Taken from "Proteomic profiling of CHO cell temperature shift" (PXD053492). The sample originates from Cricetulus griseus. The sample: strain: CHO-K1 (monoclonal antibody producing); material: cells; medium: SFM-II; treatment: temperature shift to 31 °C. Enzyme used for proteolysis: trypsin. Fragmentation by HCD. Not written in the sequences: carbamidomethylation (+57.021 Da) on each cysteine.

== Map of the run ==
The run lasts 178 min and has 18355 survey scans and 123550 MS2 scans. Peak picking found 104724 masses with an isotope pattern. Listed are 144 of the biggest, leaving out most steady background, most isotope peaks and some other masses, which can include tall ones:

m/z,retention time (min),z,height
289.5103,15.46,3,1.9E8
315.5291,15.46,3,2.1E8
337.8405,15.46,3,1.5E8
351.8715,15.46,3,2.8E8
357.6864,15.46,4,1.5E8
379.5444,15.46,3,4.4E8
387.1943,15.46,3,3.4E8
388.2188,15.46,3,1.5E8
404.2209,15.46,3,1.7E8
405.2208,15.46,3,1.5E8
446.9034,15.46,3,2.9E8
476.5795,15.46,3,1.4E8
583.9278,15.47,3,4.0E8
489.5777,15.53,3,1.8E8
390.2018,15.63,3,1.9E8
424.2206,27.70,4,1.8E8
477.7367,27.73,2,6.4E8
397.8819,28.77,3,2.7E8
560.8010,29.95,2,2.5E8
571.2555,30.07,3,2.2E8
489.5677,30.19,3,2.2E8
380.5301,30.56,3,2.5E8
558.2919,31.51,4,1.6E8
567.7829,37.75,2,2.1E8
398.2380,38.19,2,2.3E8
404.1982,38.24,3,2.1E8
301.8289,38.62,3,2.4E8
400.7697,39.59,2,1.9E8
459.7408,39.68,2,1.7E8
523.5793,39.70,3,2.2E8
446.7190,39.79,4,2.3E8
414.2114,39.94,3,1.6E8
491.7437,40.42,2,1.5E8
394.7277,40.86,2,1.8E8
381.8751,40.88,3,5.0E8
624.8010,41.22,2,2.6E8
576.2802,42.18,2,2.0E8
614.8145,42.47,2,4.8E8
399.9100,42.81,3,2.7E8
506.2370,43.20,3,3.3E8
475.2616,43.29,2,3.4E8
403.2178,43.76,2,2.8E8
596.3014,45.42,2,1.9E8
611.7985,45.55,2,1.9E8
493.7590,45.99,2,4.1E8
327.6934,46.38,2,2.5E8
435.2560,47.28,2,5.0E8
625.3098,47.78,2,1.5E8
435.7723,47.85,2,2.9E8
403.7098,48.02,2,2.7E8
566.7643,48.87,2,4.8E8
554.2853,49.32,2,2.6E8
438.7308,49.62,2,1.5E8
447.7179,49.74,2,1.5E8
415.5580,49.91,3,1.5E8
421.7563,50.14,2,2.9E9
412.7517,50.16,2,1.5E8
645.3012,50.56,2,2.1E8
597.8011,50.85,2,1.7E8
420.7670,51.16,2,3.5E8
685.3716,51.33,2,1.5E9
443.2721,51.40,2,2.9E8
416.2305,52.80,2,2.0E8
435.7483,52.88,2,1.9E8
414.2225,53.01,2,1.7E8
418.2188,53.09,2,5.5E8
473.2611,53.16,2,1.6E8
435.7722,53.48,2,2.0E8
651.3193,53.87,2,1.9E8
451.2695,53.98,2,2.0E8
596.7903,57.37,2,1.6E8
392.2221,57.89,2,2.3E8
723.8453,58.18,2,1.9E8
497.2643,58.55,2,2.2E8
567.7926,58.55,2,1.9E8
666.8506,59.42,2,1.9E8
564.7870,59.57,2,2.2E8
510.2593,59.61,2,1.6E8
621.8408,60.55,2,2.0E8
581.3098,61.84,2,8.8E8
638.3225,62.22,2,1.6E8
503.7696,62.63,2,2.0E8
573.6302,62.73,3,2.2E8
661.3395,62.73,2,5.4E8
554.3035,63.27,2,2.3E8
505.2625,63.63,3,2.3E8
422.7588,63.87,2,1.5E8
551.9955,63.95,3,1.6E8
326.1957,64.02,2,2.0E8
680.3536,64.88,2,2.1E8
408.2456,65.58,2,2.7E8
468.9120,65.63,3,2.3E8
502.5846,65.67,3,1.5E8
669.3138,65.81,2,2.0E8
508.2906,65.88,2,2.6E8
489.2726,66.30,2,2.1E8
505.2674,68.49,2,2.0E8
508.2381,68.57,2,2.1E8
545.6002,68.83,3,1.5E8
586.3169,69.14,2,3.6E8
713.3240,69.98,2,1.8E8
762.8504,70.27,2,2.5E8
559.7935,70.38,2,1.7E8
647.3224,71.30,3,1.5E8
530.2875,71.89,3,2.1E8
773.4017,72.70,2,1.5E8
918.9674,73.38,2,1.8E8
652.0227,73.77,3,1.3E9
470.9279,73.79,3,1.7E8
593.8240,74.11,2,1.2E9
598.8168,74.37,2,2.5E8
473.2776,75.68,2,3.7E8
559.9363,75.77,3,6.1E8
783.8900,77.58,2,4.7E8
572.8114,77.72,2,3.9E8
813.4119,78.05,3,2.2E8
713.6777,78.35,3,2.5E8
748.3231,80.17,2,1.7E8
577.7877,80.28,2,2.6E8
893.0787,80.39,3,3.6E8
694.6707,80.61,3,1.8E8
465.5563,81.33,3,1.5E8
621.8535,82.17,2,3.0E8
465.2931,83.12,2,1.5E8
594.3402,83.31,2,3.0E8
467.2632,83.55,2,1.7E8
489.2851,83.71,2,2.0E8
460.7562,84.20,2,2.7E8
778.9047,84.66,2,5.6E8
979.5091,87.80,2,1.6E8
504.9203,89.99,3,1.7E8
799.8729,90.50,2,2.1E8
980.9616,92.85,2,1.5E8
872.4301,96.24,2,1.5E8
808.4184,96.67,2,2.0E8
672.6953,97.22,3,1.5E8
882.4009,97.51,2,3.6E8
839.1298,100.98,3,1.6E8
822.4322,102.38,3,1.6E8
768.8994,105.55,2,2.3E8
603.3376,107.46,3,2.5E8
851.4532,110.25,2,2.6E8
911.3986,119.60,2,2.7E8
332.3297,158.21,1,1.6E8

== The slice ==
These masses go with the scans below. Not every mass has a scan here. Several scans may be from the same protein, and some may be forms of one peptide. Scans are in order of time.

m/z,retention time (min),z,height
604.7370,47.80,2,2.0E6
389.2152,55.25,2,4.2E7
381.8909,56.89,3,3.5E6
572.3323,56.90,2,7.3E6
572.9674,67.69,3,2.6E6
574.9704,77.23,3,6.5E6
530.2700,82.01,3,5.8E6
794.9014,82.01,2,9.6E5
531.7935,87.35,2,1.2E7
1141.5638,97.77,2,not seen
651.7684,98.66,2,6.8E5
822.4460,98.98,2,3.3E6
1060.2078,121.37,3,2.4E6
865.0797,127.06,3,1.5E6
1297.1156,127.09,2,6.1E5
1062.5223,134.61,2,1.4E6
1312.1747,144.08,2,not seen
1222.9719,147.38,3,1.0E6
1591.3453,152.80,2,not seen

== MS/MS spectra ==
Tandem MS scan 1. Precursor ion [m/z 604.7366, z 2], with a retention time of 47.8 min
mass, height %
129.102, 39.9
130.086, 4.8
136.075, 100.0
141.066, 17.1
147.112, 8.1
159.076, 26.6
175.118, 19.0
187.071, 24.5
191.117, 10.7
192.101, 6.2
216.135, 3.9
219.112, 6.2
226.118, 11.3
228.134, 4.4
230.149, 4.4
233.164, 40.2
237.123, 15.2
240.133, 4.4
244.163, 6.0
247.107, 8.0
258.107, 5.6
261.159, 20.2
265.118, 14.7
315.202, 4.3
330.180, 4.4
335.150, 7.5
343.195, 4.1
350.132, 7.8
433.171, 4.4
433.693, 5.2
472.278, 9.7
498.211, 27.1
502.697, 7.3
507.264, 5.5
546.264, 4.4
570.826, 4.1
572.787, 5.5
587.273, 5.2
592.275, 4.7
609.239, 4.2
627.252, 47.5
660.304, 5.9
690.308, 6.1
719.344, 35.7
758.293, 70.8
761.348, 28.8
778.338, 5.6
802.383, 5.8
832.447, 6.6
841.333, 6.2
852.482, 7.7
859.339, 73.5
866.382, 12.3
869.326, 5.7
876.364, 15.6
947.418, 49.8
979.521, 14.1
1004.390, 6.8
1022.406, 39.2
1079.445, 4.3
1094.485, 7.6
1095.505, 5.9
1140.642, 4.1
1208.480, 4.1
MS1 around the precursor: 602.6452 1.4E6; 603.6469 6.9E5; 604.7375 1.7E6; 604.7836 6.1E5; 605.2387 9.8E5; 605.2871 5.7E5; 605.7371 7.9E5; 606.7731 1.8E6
Candidates, best first:
- GEYTMEYCR - almost certain
Fragment matches: 136.075 -> immonium Y, 159.076 -> a2, 175.118 -> y1, 187.071 -> b2, 237.123 -> int(YT-CO), 247.107 -> int(YT-H2O), 265.118 -> int(YT), 335.150 -> y2, 350.132 -> b3, 433.171 -> b4-H2O, 498.211 -> y3, 502.697 -> y7-H2O 2+, 609.239 -> y4-H2O, 627.252 -> y4, 758.293 -> y5, 841.333 -> y6-H2O, 859.339 -> y6, 1004.390 -> y7-H2O, 1022.406 -> y7

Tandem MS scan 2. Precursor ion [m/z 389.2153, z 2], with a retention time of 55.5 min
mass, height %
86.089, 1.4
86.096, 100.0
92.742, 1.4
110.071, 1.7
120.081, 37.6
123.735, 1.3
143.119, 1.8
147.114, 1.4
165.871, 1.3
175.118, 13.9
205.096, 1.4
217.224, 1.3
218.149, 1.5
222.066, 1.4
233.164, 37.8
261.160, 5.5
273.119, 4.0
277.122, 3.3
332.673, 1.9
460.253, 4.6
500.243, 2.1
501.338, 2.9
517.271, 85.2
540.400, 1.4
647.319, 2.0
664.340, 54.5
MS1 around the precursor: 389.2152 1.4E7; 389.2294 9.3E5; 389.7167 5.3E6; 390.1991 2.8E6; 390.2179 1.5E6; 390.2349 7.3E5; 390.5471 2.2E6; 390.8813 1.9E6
Candidates, best first:
- IFGGLDR - more likely than not
Fragment matches: 86.096 -> immonium L/I, 120.081 -> immonium F, 175.118 -> y1, 205.096 -> int(FG), 233.164 -> a2, 261.160 -> b2, 273.119 -> y2-NH3, 332.673 -> y6 2+, 460.253 -> y4, 500.243 -> y5-NH3, 517.271 -> y5, 647.319 -> y6-NH3, 664.340 -> y6

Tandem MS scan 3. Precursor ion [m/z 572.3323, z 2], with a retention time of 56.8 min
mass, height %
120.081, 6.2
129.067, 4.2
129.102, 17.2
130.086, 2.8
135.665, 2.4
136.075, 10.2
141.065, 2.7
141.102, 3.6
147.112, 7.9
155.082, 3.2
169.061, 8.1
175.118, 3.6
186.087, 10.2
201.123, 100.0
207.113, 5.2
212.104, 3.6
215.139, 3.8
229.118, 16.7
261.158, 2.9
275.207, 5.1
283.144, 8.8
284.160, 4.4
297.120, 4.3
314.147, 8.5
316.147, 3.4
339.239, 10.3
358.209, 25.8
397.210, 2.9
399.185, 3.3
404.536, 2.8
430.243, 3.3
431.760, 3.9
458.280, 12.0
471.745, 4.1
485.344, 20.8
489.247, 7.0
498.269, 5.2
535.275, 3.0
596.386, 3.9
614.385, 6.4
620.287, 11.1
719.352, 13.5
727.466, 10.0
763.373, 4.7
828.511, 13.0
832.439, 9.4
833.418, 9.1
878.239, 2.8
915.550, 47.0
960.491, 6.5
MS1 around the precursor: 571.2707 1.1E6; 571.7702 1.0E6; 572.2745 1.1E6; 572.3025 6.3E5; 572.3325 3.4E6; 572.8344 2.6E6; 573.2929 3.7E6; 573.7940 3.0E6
Candidates, best first:
- DISTLEPLKK - about even
- DLSTIEPLKK - about even
I/L variants: identical fragment masses.
Fragment matches (best match): 129.102 -> y1-H2O, 130.086 -> y1-NH3, 147.112 -> y1, 201.123 -> a2, 215.139 -> int(TL), 229.118 -> b2, 275.207 -> y2, 316.147 -> b3, 339.239 -> int(PLK), 399.185 -> b4-H2O, 458.280 -> y8 2+, 485.344 -> y4, 614.385 -> y5, 727.466 -> y6, 828.511 -> y7, 915.550 -> y8
Probably co-isolated: GQQLVMMPNK (2+), giving 186.087 -> b2, 314.147 -> b3, 358.209 -> y3, 489.247 -> y4, 620.287 -> y5, 719.352 -> y6, 832.439 -> y7

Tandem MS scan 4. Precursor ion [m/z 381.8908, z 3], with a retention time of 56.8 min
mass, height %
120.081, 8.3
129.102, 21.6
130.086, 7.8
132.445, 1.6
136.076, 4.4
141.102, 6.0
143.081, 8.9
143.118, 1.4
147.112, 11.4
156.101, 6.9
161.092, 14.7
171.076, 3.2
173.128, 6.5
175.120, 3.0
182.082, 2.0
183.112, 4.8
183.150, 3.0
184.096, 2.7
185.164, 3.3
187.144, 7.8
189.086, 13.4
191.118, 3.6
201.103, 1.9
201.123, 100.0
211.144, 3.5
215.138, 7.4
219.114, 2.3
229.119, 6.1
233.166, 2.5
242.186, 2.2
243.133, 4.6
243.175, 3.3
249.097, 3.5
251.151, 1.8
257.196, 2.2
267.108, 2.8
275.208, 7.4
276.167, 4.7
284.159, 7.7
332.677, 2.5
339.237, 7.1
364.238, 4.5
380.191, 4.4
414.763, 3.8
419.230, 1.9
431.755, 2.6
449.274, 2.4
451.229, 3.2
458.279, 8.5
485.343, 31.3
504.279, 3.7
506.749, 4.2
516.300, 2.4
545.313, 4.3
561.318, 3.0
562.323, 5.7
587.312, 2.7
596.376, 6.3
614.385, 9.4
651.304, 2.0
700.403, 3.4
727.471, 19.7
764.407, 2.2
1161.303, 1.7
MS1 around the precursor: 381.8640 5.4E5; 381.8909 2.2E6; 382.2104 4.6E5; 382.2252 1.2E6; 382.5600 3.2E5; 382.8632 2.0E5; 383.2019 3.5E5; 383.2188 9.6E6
Candidates, best first:
- DISTLEPLKK - about even
- DLSTIEPLKK - about even
I/L variants: identical fragment masses.
Fragment matches (best match): 129.102 -> y1-H2O, 130.086 -> y1-NH3, 147.112 -> y1, 161.092 -> int(ST-CO), 171.076 -> int(ST-H2O), 183.150 -> int(PL-CO), 187.144 -> int(TL-CO), 189.086 -> int(ST), 201.123 -> a2, 211.144 -> int(PL), 215.138 -> int(TL), 229.119 -> b2, 242.186 -> int(LK), 243.133 -> int(LE), 243.175 -> y4 2+, 257.196 -> y2-H2O, 275.208 -> y2, 339.237 -> int(PLK), 364.238 -> y6 2+, 414.763 -> y7 2+, 449.274 -> y8-H2O 2+, 458.279 -> y8 2+, 485.343 -> y4, 596.376 -> y5-H2O, 614.385 -> y5, 727.471 -> y6

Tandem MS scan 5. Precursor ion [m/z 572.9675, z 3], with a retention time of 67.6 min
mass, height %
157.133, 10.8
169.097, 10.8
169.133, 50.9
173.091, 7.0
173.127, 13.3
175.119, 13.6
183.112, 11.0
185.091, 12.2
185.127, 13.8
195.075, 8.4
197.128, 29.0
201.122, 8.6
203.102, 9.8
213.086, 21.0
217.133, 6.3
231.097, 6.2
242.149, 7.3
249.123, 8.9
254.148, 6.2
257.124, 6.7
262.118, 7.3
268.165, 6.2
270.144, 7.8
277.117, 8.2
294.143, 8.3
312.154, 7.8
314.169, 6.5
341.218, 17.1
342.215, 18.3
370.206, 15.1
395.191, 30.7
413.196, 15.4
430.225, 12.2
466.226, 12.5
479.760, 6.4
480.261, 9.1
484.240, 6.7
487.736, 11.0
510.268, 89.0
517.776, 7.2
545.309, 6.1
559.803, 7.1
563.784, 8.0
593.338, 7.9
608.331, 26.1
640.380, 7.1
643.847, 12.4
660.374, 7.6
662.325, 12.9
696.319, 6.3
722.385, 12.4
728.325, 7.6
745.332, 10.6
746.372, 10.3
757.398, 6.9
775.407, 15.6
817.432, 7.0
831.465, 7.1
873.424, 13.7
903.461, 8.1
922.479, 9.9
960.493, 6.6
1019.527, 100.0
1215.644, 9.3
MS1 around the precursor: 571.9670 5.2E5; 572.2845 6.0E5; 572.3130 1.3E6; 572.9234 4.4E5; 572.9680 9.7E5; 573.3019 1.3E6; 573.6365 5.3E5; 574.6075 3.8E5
Candidates, best first:
- ETVTAPVPFDFTHKK - almost certain
Fragment matches: 203.102 -> a2, 213.086 -> b2-H2O, 231.097 -> b2, 268.165 -> int(APV), 270.144 -> int(TAP), 312.154 -> b3-H2O, 413.196 -> b4-H2O, 484.240 -> b5-H2O, 510.268 -> y8 2+, 559.803 -> y9 2+, 608.331 -> y10 2+, 643.847 -> y11 2+, 660.374 -> y5, 745.332 -> int(PFDFTH), 757.398 -> y6-H2O, 775.407 -> y6, 922.479 -> y7, 1019.527 -> y8, 1215.644 -> y10

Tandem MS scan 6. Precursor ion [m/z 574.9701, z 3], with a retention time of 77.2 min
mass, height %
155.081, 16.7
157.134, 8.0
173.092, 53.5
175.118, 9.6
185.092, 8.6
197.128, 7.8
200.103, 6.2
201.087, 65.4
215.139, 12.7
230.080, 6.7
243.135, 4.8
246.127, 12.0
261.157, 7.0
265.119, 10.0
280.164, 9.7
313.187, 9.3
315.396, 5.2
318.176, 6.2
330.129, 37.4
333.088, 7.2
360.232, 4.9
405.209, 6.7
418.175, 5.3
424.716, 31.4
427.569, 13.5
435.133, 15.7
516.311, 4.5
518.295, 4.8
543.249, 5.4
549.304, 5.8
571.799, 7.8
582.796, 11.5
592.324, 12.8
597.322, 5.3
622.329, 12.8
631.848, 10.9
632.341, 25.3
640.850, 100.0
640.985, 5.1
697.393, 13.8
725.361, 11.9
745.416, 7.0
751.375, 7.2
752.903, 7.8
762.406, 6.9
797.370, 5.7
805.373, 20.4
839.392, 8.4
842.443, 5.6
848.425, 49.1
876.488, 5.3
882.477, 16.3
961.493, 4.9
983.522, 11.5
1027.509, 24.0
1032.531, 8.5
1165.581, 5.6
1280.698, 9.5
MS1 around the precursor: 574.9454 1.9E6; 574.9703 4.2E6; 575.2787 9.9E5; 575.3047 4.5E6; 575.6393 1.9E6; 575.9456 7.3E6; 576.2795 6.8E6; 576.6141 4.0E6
Candidates, best first:
- AEELPSLTHLNLSGNK - almost certain
Fragment matches: 173.092 -> a2, 185.092 -> int(PS), 197.128 -> int(LT-H2O), 201.087 -> b2, 215.139 -> int(LT), 243.135 -> int(EL), 261.157 -> y2, 318.176 -> y3, 330.129 -> b3, 405.209 -> y4, 518.295 -> y5, 592.324 -> y11 2+, 631.848 -> y12-H2O 2+, 632.341 -> y6, 640.850 -> y12 2+, 697.393 -> y13 2+, 745.416 -> y7, 752.903 -> y14-H2O 2+, 882.477 -> y8, 983.522 -> y9, 1280.698 -> y12

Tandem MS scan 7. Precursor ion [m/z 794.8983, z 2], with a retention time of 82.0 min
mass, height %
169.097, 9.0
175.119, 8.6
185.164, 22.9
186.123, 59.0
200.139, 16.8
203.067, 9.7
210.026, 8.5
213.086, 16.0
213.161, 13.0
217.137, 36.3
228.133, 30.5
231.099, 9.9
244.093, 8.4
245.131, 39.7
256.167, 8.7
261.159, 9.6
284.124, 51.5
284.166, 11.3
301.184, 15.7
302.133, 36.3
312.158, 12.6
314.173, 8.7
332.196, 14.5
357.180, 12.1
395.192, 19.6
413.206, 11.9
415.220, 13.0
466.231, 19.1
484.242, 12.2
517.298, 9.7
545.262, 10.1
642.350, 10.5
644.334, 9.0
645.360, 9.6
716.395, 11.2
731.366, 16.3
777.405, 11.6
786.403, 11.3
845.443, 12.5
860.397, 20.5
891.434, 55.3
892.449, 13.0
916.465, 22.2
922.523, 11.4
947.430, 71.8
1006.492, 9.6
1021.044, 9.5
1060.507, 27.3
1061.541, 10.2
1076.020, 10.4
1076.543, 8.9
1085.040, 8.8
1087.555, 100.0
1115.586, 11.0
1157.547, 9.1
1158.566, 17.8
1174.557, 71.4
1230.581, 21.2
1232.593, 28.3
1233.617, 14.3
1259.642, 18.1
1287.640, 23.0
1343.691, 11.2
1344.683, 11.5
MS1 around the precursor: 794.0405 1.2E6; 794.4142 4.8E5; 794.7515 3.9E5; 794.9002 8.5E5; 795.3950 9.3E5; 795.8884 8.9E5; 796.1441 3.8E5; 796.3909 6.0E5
Relative to scan 5, the neutral mass is about 128.10 Da lighter. The peaks in common include that scan's b2. Shifted by that mass: scan 5's y8 to 891.434 (y7 here), y10 to 1087.555 (y9 here).
Candidates, best first:
- ETVTAPVPFDFTHK - highly likely
Fragment matches: 213.086 -> b2-H2O, 231.099 -> b2, 312.158 -> b3-H2O, 413.206 -> b4-H2O, 484.242 -> b5-H2O, 777.405 -> b8-H2O, 786.403 -> parent-NH3 2+, 891.434 -> y7, 1087.555 -> y9, 1259.642 -> y11, 1287.640 -> b12-H2O

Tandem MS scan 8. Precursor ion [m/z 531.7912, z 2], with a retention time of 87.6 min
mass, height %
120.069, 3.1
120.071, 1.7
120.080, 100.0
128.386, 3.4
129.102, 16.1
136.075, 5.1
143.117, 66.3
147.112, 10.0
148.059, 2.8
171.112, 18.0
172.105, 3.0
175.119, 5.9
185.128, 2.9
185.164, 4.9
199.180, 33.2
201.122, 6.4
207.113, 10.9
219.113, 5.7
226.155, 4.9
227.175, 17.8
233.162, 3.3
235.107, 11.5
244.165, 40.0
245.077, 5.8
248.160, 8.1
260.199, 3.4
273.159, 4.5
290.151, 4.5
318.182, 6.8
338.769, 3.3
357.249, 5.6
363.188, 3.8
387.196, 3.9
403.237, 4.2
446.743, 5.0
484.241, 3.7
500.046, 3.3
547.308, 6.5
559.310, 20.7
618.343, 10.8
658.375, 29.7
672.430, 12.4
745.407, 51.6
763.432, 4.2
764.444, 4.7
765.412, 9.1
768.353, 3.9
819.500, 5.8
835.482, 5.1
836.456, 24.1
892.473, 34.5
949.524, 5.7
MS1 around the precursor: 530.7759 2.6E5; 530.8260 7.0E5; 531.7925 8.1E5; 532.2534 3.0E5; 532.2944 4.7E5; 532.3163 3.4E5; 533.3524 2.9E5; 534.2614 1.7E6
Candidates, best first:
- GLFSVSDLPK - almost certain
Fragment matches: 120.080 -> immonium F, 129.102 -> y1-H2O, 143.117 -> a2, 147.112 -> y1, 171.112 -> b2, 207.113 -> int(FS-CO), 226.155 -> y2-H2O, 235.107 -> int(FS), 244.165 -> y2, 318.182 -> b3, 357.249 -> y3, 446.743 -> y8 2+, 559.310 -> y5, 658.375 -> y6, 745.407 -> y7, 892.473 -> y8

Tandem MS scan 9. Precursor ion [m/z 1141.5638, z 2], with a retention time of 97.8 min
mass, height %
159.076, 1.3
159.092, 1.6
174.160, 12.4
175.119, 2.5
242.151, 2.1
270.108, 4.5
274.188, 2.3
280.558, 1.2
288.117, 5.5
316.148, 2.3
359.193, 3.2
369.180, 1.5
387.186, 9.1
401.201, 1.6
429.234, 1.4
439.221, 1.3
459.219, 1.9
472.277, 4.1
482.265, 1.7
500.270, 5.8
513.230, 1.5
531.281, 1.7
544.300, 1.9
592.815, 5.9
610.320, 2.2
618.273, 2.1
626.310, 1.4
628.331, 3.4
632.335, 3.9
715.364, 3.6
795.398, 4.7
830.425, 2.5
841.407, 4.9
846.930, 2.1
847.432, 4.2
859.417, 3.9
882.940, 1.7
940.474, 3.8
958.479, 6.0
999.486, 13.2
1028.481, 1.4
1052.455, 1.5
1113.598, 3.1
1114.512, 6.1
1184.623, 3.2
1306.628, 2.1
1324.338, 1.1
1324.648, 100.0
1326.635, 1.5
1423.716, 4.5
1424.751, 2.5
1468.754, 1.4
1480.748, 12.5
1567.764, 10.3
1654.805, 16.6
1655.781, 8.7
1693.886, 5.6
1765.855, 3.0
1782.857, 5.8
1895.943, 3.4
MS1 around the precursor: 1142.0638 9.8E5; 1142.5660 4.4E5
Candidates, best first:
- ASEVLQSSGVPIDGFYTQEVR - almost certain
Fragment matches: 159.076 -> b2, 175.119 -> y1, 242.151 -> int(LQ), 270.108 -> b3-H2O, 274.188 -> y2, 288.117 -> b3, 316.148 -> int(SEV), 359.193 -> a4, 369.180 -> b4-H2O, 387.186 -> b4, 429.234 -> int(SEVL), 472.277 -> a5, 482.265 -> b5-H2O, 500.270 -> b5, 531.281 -> y4, 610.320 -> b6-H2O, 628.331 -> b6, 632.335 -> y5, 715.364 -> b7, 795.398 -> y6, 841.407 -> b9-H2O, 859.417 -> b9, 882.940 -> y16-H2O 2+, 940.474 -> b10-H2O, 958.479 -> b10, 999.486 -> y8, 1114.512 -> y9, 1306.628 -> y11-H2O, 1324.648 -> y11, 1423.716 -> y12, 1480.748 -> y13, 1567.764 -> y14, 1654.805 -> y15, 1765.855 -> y16-NH3, 1782.857 -> y16, 1895.943 -> y17

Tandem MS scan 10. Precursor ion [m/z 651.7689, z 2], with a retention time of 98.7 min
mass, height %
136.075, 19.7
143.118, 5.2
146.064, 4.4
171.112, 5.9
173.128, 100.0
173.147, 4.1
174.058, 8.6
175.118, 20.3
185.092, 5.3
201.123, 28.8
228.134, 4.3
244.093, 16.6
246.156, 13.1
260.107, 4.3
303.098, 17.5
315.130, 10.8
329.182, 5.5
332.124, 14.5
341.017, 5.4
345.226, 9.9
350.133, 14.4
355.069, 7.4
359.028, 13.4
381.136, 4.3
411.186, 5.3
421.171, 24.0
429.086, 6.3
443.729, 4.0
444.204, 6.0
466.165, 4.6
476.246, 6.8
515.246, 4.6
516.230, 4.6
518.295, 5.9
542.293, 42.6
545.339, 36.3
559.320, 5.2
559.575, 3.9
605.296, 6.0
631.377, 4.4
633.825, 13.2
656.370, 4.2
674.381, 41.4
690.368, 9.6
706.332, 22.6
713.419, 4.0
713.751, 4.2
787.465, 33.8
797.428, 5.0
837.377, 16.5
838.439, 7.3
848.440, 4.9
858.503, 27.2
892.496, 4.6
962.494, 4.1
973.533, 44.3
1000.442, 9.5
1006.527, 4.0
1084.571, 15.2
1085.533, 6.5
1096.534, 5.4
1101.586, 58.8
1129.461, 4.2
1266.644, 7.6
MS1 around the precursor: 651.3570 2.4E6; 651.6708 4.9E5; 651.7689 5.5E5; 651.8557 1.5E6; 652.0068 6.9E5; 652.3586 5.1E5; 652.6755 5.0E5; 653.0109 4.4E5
Candidates, best first:
- (ac)-MEYMTESVDR - almost certain
Fragment matches: 136.075 -> immonium Y, 146.064 -> a1, 174.058 -> b1, 175.118 -> y1, 303.098 -> b2, 466.165 -> b3, 476.246 -> y4, 605.296 -> y5, 706.332 -> y6, 837.377 -> y7, 1000.442 -> y8
Probably co-isolated: TVQDALESLVAR (2+), giving 201.123 -> b2, 246.156 -> y2, 329.182 -> b3, 345.226 -> y3, 515.246 -> b5, 545.339 -> y5, 674.381 -> y6, 787.465 -> y7, 858.503 -> y8, 973.533 -> y9, 1101.586 -> y10

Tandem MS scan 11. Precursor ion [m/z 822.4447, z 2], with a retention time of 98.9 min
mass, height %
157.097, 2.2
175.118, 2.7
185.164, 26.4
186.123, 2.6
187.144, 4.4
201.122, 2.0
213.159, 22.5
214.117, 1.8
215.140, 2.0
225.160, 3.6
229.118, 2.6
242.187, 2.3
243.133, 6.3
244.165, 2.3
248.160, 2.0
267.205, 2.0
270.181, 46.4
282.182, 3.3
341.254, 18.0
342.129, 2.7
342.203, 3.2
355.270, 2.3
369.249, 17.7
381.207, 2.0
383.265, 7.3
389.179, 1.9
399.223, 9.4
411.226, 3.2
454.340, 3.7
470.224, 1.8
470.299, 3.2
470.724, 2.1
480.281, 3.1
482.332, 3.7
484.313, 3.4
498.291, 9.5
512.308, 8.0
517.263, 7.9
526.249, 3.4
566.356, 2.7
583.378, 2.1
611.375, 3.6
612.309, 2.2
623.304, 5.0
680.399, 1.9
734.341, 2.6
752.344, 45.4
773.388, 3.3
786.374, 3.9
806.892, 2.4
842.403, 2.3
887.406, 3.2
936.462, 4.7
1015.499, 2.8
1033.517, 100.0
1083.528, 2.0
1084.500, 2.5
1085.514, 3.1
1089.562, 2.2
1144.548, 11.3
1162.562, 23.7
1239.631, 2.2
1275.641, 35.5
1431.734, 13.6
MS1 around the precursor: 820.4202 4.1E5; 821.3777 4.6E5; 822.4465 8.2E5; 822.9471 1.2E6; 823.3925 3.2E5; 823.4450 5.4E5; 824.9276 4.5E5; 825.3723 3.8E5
Candidates, best first:
- VIGVLEPLAPEDYTK - almost certain
Fragment matches: 157.097 -> int(GV), 185.164 -> a2, 213.159 -> b2, 215.140 -> int(LE-CO), 242.187 -> a3, 243.133 -> int(LE), 248.160 -> y2, 270.181 -> b3, 282.182 -> int(PLA), 341.254 -> a4, 342.129 -> int(PED), 342.203 -> int(VLE), 369.249 -> b4, 383.265 -> int(IGVL), 399.223 -> int(GVLE), 411.226 -> y3, 454.340 -> a5, 482.332 -> b5, 517.263 -> y9 2+, 526.249 -> y4, 583.378 -> a6, 611.375 -> b6, 623.304 -> int(PLAPED), 734.341 -> y6-H2O, 752.344 -> y6, 936.462 -> y8, 1015.499 -> y9-H2O, 1033.517 -> y9, 1144.548 -> y10-H2O, 1162.562 -> y10, 1275.641 -> y11, 1431.734 -> y13

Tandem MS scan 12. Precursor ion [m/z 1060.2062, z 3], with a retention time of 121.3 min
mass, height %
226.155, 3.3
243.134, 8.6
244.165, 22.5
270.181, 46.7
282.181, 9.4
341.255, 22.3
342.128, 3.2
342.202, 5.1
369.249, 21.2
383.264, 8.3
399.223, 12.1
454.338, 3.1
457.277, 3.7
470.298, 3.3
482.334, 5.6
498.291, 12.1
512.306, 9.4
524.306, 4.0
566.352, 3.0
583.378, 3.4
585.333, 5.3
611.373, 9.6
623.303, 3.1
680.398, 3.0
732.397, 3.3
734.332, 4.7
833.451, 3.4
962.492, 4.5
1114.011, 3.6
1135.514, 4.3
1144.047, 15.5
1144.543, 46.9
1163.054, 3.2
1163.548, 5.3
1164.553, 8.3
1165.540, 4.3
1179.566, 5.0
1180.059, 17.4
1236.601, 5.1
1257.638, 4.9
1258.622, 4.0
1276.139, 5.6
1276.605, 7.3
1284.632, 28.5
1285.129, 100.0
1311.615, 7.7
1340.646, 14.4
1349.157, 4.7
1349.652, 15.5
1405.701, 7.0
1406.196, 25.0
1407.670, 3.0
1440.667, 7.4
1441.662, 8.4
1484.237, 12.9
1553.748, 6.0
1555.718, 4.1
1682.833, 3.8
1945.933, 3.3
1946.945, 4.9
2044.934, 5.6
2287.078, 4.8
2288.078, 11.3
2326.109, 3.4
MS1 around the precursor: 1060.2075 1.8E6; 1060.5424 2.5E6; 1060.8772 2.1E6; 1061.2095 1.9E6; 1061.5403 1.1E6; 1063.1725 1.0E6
Relative to scan 11, the neutral mass is about 1534.72 Da heavier. Shared peaks include scan 11's b3, b4, b5 and b6. Moved by the same mass, divided by the ion's charge: scan 11's y3 to 1945.933 (y17 here), y6 to 2287.078 (y20 here), y9 2+ to 1284.632 (y23 2+ here).
Candidates, best first:
- VIGVLEPLAPEDYTKLEFSDETFGANVPK - almost certain
Fragment matches: 226.155 -> y2-H2O, 244.165 -> y2, 270.181 -> b3, 282.181 -> int(PLA), 341.255 -> a4, 342.128 -> int(PED), 342.202 -> int(VLE), 369.249 -> b4, 383.264 -> int(IGVL), 399.223 -> int(GVLE), 454.338 -> a5, 457.277 -> y4, 482.334 -> b5, 583.378 -> a6, 585.333 -> y6, 611.373 -> b6, 623.303 -> int(PLAPED), 732.397 -> y7, 734.332 -> int(PEDYTK), 833.451 -> y8, 962.492 -> y9, 1135.514 -> y20-NH3 2+, 1144.047 -> y20 2+, 1164.553 -> y11, 1179.566 -> y21 2+, 1284.632 -> y23 2+, 1311.615 -> y12, 1340.646 -> y24-NH3 2+, 1349.157 -> y24 2+, 1405.701 -> y25 2+, 1440.667 -> y13, 1441.662 -> y13 M+1, 1553.748 -> y14, 1945.933 -> y17, 1946.945 -> y17 M+1, 2287.078 -> y20, 2288.078 -> y20 M+1

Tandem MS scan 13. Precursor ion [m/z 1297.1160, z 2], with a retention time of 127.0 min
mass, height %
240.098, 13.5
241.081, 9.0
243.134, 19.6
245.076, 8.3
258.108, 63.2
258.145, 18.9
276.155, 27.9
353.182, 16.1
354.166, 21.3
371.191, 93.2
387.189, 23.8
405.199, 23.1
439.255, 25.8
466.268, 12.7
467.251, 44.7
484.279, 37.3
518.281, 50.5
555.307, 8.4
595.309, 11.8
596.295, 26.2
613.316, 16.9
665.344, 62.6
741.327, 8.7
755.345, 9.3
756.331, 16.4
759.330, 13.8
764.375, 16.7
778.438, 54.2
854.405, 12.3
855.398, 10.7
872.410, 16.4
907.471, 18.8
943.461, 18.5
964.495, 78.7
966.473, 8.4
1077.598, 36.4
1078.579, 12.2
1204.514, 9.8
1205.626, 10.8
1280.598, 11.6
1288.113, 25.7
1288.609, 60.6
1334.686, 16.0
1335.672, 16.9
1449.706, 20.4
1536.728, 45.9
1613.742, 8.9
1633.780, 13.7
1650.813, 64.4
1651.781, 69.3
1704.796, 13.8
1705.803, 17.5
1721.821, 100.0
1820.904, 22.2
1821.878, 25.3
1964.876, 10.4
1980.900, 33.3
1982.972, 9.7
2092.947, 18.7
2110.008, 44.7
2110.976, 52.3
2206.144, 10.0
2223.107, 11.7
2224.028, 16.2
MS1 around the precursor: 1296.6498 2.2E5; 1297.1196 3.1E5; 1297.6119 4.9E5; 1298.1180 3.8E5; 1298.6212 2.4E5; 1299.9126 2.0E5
Candidates, best first:
- QELIECVANSDEQLGELFLEEK - almost certain
Fragment matches: 240.098 -> b2-H2O, 241.081 -> b2-NH3, 243.134 -> int(EL), 245.076 -> int(DE), 258.108 -> b2, 258.145 -> y2-H2O, 276.155 -> y2, 353.182 -> b3-H2O, 354.166 -> b3-NH3, 371.191 -> b3, 387.189 -> y3-H2O, 405.199 -> y3, 466.268 -> b4-H2O, 467.251 -> b4-NH3, 484.279 -> b4, 518.281 -> y4, 595.309 -> b5-H2O, 596.295 -> b5-NH3, 613.316 -> b5, 665.344 -> y5, 755.345 -> b6-H2O, 756.331 -> b6-NH3, 778.438 -> y6, 854.405 -> b7-H2O, 855.398 -> b7-NH3, 872.410 -> b7, 907.471 -> y7, 943.461 -> b8, 964.495 -> y8, 1077.598 -> y9, 1205.626 -> y10, 1288.113 -> parent-H2O 2+, 1288.609 -> parent-NH3 2+, 1334.686 -> y11, 1449.706 -> y12, 1536.728 -> y13, 1633.780 -> y14-NH3, 1650.813 -> y14, 1704.796 -> y15-NH3, 1705.803 -> y15-NH3 M+1, 1721.821 -> y15, 1820.904 -> y16, 1980.900 -> y17, 2092.947 -> y18-NH3

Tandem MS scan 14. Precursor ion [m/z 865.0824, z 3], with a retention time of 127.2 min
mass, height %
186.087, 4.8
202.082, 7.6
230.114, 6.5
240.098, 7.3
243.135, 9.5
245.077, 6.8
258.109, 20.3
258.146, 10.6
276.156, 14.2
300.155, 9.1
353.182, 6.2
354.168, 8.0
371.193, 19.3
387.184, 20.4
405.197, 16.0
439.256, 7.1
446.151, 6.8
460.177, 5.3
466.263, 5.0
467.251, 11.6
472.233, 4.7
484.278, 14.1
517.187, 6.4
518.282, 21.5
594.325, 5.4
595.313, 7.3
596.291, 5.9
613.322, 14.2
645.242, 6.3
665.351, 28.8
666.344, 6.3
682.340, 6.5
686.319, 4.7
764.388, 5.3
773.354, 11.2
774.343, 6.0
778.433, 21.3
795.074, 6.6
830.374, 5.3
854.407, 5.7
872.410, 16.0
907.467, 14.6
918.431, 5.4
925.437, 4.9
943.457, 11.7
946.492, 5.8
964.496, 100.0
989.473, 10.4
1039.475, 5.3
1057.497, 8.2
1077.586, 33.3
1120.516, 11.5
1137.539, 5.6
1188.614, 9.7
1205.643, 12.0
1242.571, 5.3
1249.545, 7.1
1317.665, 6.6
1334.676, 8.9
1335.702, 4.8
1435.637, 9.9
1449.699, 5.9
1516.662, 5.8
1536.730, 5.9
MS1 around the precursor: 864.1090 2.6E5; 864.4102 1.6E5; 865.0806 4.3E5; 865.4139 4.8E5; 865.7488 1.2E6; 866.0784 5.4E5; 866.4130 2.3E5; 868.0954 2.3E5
The same neutral mass as scan 13, at another charge and at about the same time. Shared peaks include scan 13's y6, y7, y8, y9, y10, y11, y12 and y13.
Candidates, best first:
- QELIECVANSDEQLGELFLEEK - almost certain
Fragment matches: 186.087 -> int(AN), 202.082 -> int(NS), 230.114 -> a2, 240.098 -> b2-H2O, 243.135 -> int(EL), 245.077 -> int(DE), 258.109 -> b2, 258.146 -> y2-H2O, 276.156 -> y2, 300.155 -> int(LGE), 353.182 -> b3-H2O, 354.168 -> b3-NH3, 371.193 -> b3, 387.184 -> y3-H2O, 405.197 -> y3, 446.151 -> int(NSDE), 466.263 -> b4-H2O, 467.251 -> b4-NH3, 484.278 -> b4, 518.282 -> y4, 594.325 -> y10-H2O 2+, 595.313 -> b5-H2O, 596.291 -> b5-NH3, 613.322 -> b5, 665.351 -> y5, 773.354 -> b6, 778.433 -> y6, 854.407 -> b7-H2O, 872.410 -> b7, 907.467 -> y7, 925.437 -> b8-H2O, 943.457 -> b8, 946.492 -> y8-H2O, 964.496 -> y8, 1039.475 -> b9-H2O, 1057.497 -> b9, 1077.586 -> y9, 1188.614 -> y10-NH3, 1205.643 -> y10, 1317.665 -> y11-NH3, 1334.676 -> y11, 1449.699 -> y12, 1516.662 -> b13, 1536.730 -> y13

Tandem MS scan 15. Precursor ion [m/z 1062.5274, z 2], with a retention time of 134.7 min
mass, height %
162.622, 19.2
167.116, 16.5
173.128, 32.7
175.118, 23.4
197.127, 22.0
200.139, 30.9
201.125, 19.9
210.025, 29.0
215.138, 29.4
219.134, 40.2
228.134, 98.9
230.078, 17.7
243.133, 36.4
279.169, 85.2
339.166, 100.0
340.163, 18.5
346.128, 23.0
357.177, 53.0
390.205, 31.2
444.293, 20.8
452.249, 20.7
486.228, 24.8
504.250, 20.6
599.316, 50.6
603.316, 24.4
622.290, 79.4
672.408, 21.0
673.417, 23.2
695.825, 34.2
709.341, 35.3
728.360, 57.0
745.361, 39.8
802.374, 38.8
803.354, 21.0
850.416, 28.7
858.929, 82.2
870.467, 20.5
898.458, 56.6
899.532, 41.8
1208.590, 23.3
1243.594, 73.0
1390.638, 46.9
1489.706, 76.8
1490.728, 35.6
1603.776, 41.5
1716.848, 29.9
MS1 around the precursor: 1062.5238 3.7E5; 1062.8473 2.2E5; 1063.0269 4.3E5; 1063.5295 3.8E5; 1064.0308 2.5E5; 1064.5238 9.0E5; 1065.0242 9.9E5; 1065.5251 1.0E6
Candidates, best first:
- ANDGKIEGLTDEFVNLEFL - almost certain
Fragment matches: 197.127 -> int(LT-H2O), 200.139 -> int(NL-CO), 215.138 -> int(LT), 228.134 -> int(NL), 230.078 -> int(ND), 243.133 -> int(IE), 279.169 -> y2, 339.166 -> int(NLE-H2O), 357.177 -> int(NLE), 390.205 -> y3-H2O, 486.228 -> b5, 599.316 -> b6, 622.290 -> b12 2+, 695.825 -> b13 2+, 728.360 -> b7, 745.361 -> b14 2+, 802.374 -> b15 2+, 850.416 -> b16-NH3 2+, 858.929 -> b16 2+, 870.467 -> a9, 898.458 -> b9, 1208.590 -> y10-H2O, 1243.594 -> b12, 1390.638 -> b13, 1489.706 -> b14, 1603.776 -> b15, 1716.848 -> b16

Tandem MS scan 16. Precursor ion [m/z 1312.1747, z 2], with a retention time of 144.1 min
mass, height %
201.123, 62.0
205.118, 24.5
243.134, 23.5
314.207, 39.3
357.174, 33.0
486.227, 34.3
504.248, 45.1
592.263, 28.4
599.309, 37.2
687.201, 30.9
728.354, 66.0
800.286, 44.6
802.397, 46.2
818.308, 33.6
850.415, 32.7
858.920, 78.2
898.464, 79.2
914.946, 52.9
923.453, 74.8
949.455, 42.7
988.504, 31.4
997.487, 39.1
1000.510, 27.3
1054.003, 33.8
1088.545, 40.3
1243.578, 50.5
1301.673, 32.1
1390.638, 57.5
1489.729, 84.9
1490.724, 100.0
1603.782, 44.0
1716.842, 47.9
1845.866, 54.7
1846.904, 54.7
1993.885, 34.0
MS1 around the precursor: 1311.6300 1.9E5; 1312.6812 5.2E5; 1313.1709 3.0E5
Against scan 15, this peptide measures about 499.29 Da heavier. The peaks in common include scan 15's b7, b9, b12, b13, b14, b15, b16 and b16 2+.
Candidates, best first:
- ANDGKIEGLTDEFVNLEFLSLISV - highly likely
Fragment matches: 201.123 -> int(LS), 205.118 -> y2, 243.134 -> int(IE), 314.207 -> int(LSL), 357.174 -> int(NLE), 486.227 -> b5, 504.248 -> int(NLEF), 599.309 -> b6, 728.354 -> b7, 802.397 -> b15 2+, 850.415 -> b16-NH3 2+, 858.920 -> b16 2+, 898.464 -> b9, 914.946 -> b17-NH3 2+, 923.453 -> b17 2+, 1088.545 -> b20-NH3 2+, 1243.578 -> b12, 1390.638 -> b13, 1489.729 -> b14, 1490.724 -> b14 M+1, 1603.782 -> b15, 1716.842 -> b16, 1845.866 -> b17

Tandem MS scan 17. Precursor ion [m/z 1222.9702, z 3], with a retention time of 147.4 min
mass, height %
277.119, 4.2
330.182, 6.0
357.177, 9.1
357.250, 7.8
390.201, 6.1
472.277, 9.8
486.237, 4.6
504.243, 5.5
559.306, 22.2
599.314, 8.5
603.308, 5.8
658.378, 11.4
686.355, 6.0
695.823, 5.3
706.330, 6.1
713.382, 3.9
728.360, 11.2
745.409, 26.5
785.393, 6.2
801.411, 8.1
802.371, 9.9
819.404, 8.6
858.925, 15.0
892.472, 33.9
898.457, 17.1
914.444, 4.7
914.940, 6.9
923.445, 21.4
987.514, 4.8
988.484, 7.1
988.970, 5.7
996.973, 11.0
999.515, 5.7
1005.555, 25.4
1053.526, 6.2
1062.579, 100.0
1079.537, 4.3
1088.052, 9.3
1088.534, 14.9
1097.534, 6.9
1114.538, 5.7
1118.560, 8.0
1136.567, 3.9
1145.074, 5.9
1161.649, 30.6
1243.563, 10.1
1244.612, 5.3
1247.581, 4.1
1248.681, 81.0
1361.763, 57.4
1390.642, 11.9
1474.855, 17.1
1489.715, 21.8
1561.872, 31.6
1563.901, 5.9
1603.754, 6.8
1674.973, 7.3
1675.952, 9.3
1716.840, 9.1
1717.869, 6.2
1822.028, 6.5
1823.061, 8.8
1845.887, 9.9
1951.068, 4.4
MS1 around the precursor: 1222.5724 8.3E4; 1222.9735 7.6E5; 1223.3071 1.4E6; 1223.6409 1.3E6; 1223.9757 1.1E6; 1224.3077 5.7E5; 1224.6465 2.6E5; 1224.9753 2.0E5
Against scan 16, the neutral mass is about 1043.55 Da heavier. The peaks in common include scan 16's b12, b13, b14, b15, b16, b16 2+, b17 and b17 2+. Moved by the same mass: that scan's y2 to 1248.681 (y12 here).
Candidates, best first:
- ANDGKIEGLTDEFVNLEFLSLISVGLFSVSDLPK - almost certain
Fragment matches: 277.119 -> int(EF), 357.177 -> int(NLE), 357.250 -> y3, 390.201 -> int(LEF), 472.277 -> y4, 486.237 -> b5, 504.243 -> int(NLEF), 559.306 -> y5, 599.314 -> b6, 658.378 -> y6, 695.823 -> b13 2+, 728.360 -> b7, 745.409 -> y7, 802.371 -> b15 2+, 858.925 -> b16 2+, 892.472 -> y8, 898.457 -> b9, 914.444 -> b17-H2O 2+, 914.940 -> b17-NH3 2+, 923.445 -> b17 2+, 988.484 -> b18-NH3 2+, 996.973 -> b18 2+, 999.515 -> b10, 1005.555 -> y9, 1053.526 -> b19 2+, 1062.579 -> y10, 1088.534 -> b20-NH3 2+, 1114.538 -> b11, 1145.074 -> b21-NH3 2+, 1161.649 -> y11, 1243.563 -> b12, 1244.612 -> b23-H2O 2+, 1248.681 -> y12, 1361.763 -> y13, 1390.642 -> b13, 1474.855 -> y14, 1489.715 -> b14, 1561.872 -> y15, 1603.754 -> b15, 1674.973 -> y16, 1716.840 -> b16, 1822.028 -> y17, 1845.887 -> b17, 1951.068 -> y18

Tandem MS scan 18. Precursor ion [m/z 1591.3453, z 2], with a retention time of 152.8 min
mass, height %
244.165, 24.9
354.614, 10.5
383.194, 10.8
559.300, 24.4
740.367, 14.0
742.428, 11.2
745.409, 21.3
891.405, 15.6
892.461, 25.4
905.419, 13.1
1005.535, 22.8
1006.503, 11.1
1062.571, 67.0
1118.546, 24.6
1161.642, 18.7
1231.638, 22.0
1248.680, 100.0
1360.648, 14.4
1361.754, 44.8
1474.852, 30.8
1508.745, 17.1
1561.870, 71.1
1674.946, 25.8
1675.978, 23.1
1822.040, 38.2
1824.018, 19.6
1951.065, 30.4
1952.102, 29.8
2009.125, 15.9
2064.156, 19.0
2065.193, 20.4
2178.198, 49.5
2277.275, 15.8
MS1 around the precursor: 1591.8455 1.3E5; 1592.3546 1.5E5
Relative to scan 17, this peptide measures about 485.21 Da lighter. Shared peaks include that scan's y11, y12, y13, y14, y15, y16, y17 and y18. Moved by the same mass: scan 17's b13 to 905.419 (b8 here), b15 to 1118.546 (b10 here), b16 to 1231.638 (b11 here), b17 to 1360.648 (b12 here).
Candidates, best first:
- IEGLTDEFVNLEFLSLISVGLFSVSDLPK - almost certain
Fragment matches: 244.165 -> y2, 559.300 -> y5, 745.409 -> y7, 892.461 -> y8, 905.419 -> b8, 1062.571 -> y10, 1118.546 -> b10, 1161.642 -> y11, 1231.638 -> b11, 1248.680 -> y12, 1360.648 -> b12, 1361.754 -> y13, 1474.852 -> y14, 1561.870 -> y15, 1674.946 -> y16, 1822.040 -> y17, 1951.065 -> y18, 2064.156 -> y19, 2178.198 -> y20, 2277.275 -> y21

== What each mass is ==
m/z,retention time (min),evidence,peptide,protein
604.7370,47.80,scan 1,GEYTMEYCR,Gfm1
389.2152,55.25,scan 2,IFGGLDR (uncertain),"Anp32b, if the peptide is right"
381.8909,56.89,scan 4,DISTLEPLKK (I or L uncertain),Anp32b
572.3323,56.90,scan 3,DISTLEPLKK (I or L uncertain),Anp32b
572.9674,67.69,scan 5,ETVTAPVPFDFTHKK,Gfm1
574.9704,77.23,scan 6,AEELPSLTHLNLSGNK,Anp32b
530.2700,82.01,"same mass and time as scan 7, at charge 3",ETVTAPVPFDFTHK,Gfm1
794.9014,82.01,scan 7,ETVTAPVPFDFTHK,Gfm1
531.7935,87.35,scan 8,GLFSVSDLPK,Anp32b
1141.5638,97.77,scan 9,ASEVLQSSGVPIDGFYTQEVR,Ntpcr
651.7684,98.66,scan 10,(ac)-MEYMTESVDR,Nmd3
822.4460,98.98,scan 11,VIGVLEPLAPEDYTK,Gfm1
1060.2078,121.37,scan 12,VIGVLEPLAPEDYTKLEFSDETFGANVPK,Gfm1
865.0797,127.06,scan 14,QELIECVANSDEQLGELFLEEK,Gfm1
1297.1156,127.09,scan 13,QELIECVANSDEQLGELFLEEK,Gfm1
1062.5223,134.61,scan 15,ANDGKIEGLTDEFVNLEFL,Anp32b
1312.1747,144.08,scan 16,ANDGKIEGLTDEFVNLEFLSLISV,Anp32b
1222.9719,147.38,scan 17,ANDGKIEGLTDEFVNLEFLSLISVGLFSVSDLPK,Anp32b
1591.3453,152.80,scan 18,IEGLTDEFVNLEFLSLISVGLFSVSDLPK,Anp32b

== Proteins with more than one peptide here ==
- Scans 1, 5, 7, 11, 12, 13 and 14: 6 peptides of Elongation factor G, mitochondrial (Gfm1, G3I518). These scans cover residues 252-273, 527-541, 552-580 and 711-719 of its 751 residues.
- Scans 3, 4, 6, 8, 15, 16, 17 and 18: 7 peptides of Acidic leucine-rich nuclear phosphoprotein 32 family member (Anp32b, A0A8C2LFU1). These scans cover residues 29-62, 84-99 and 102-111 of its 272 residues. Scan 2 may belong here too.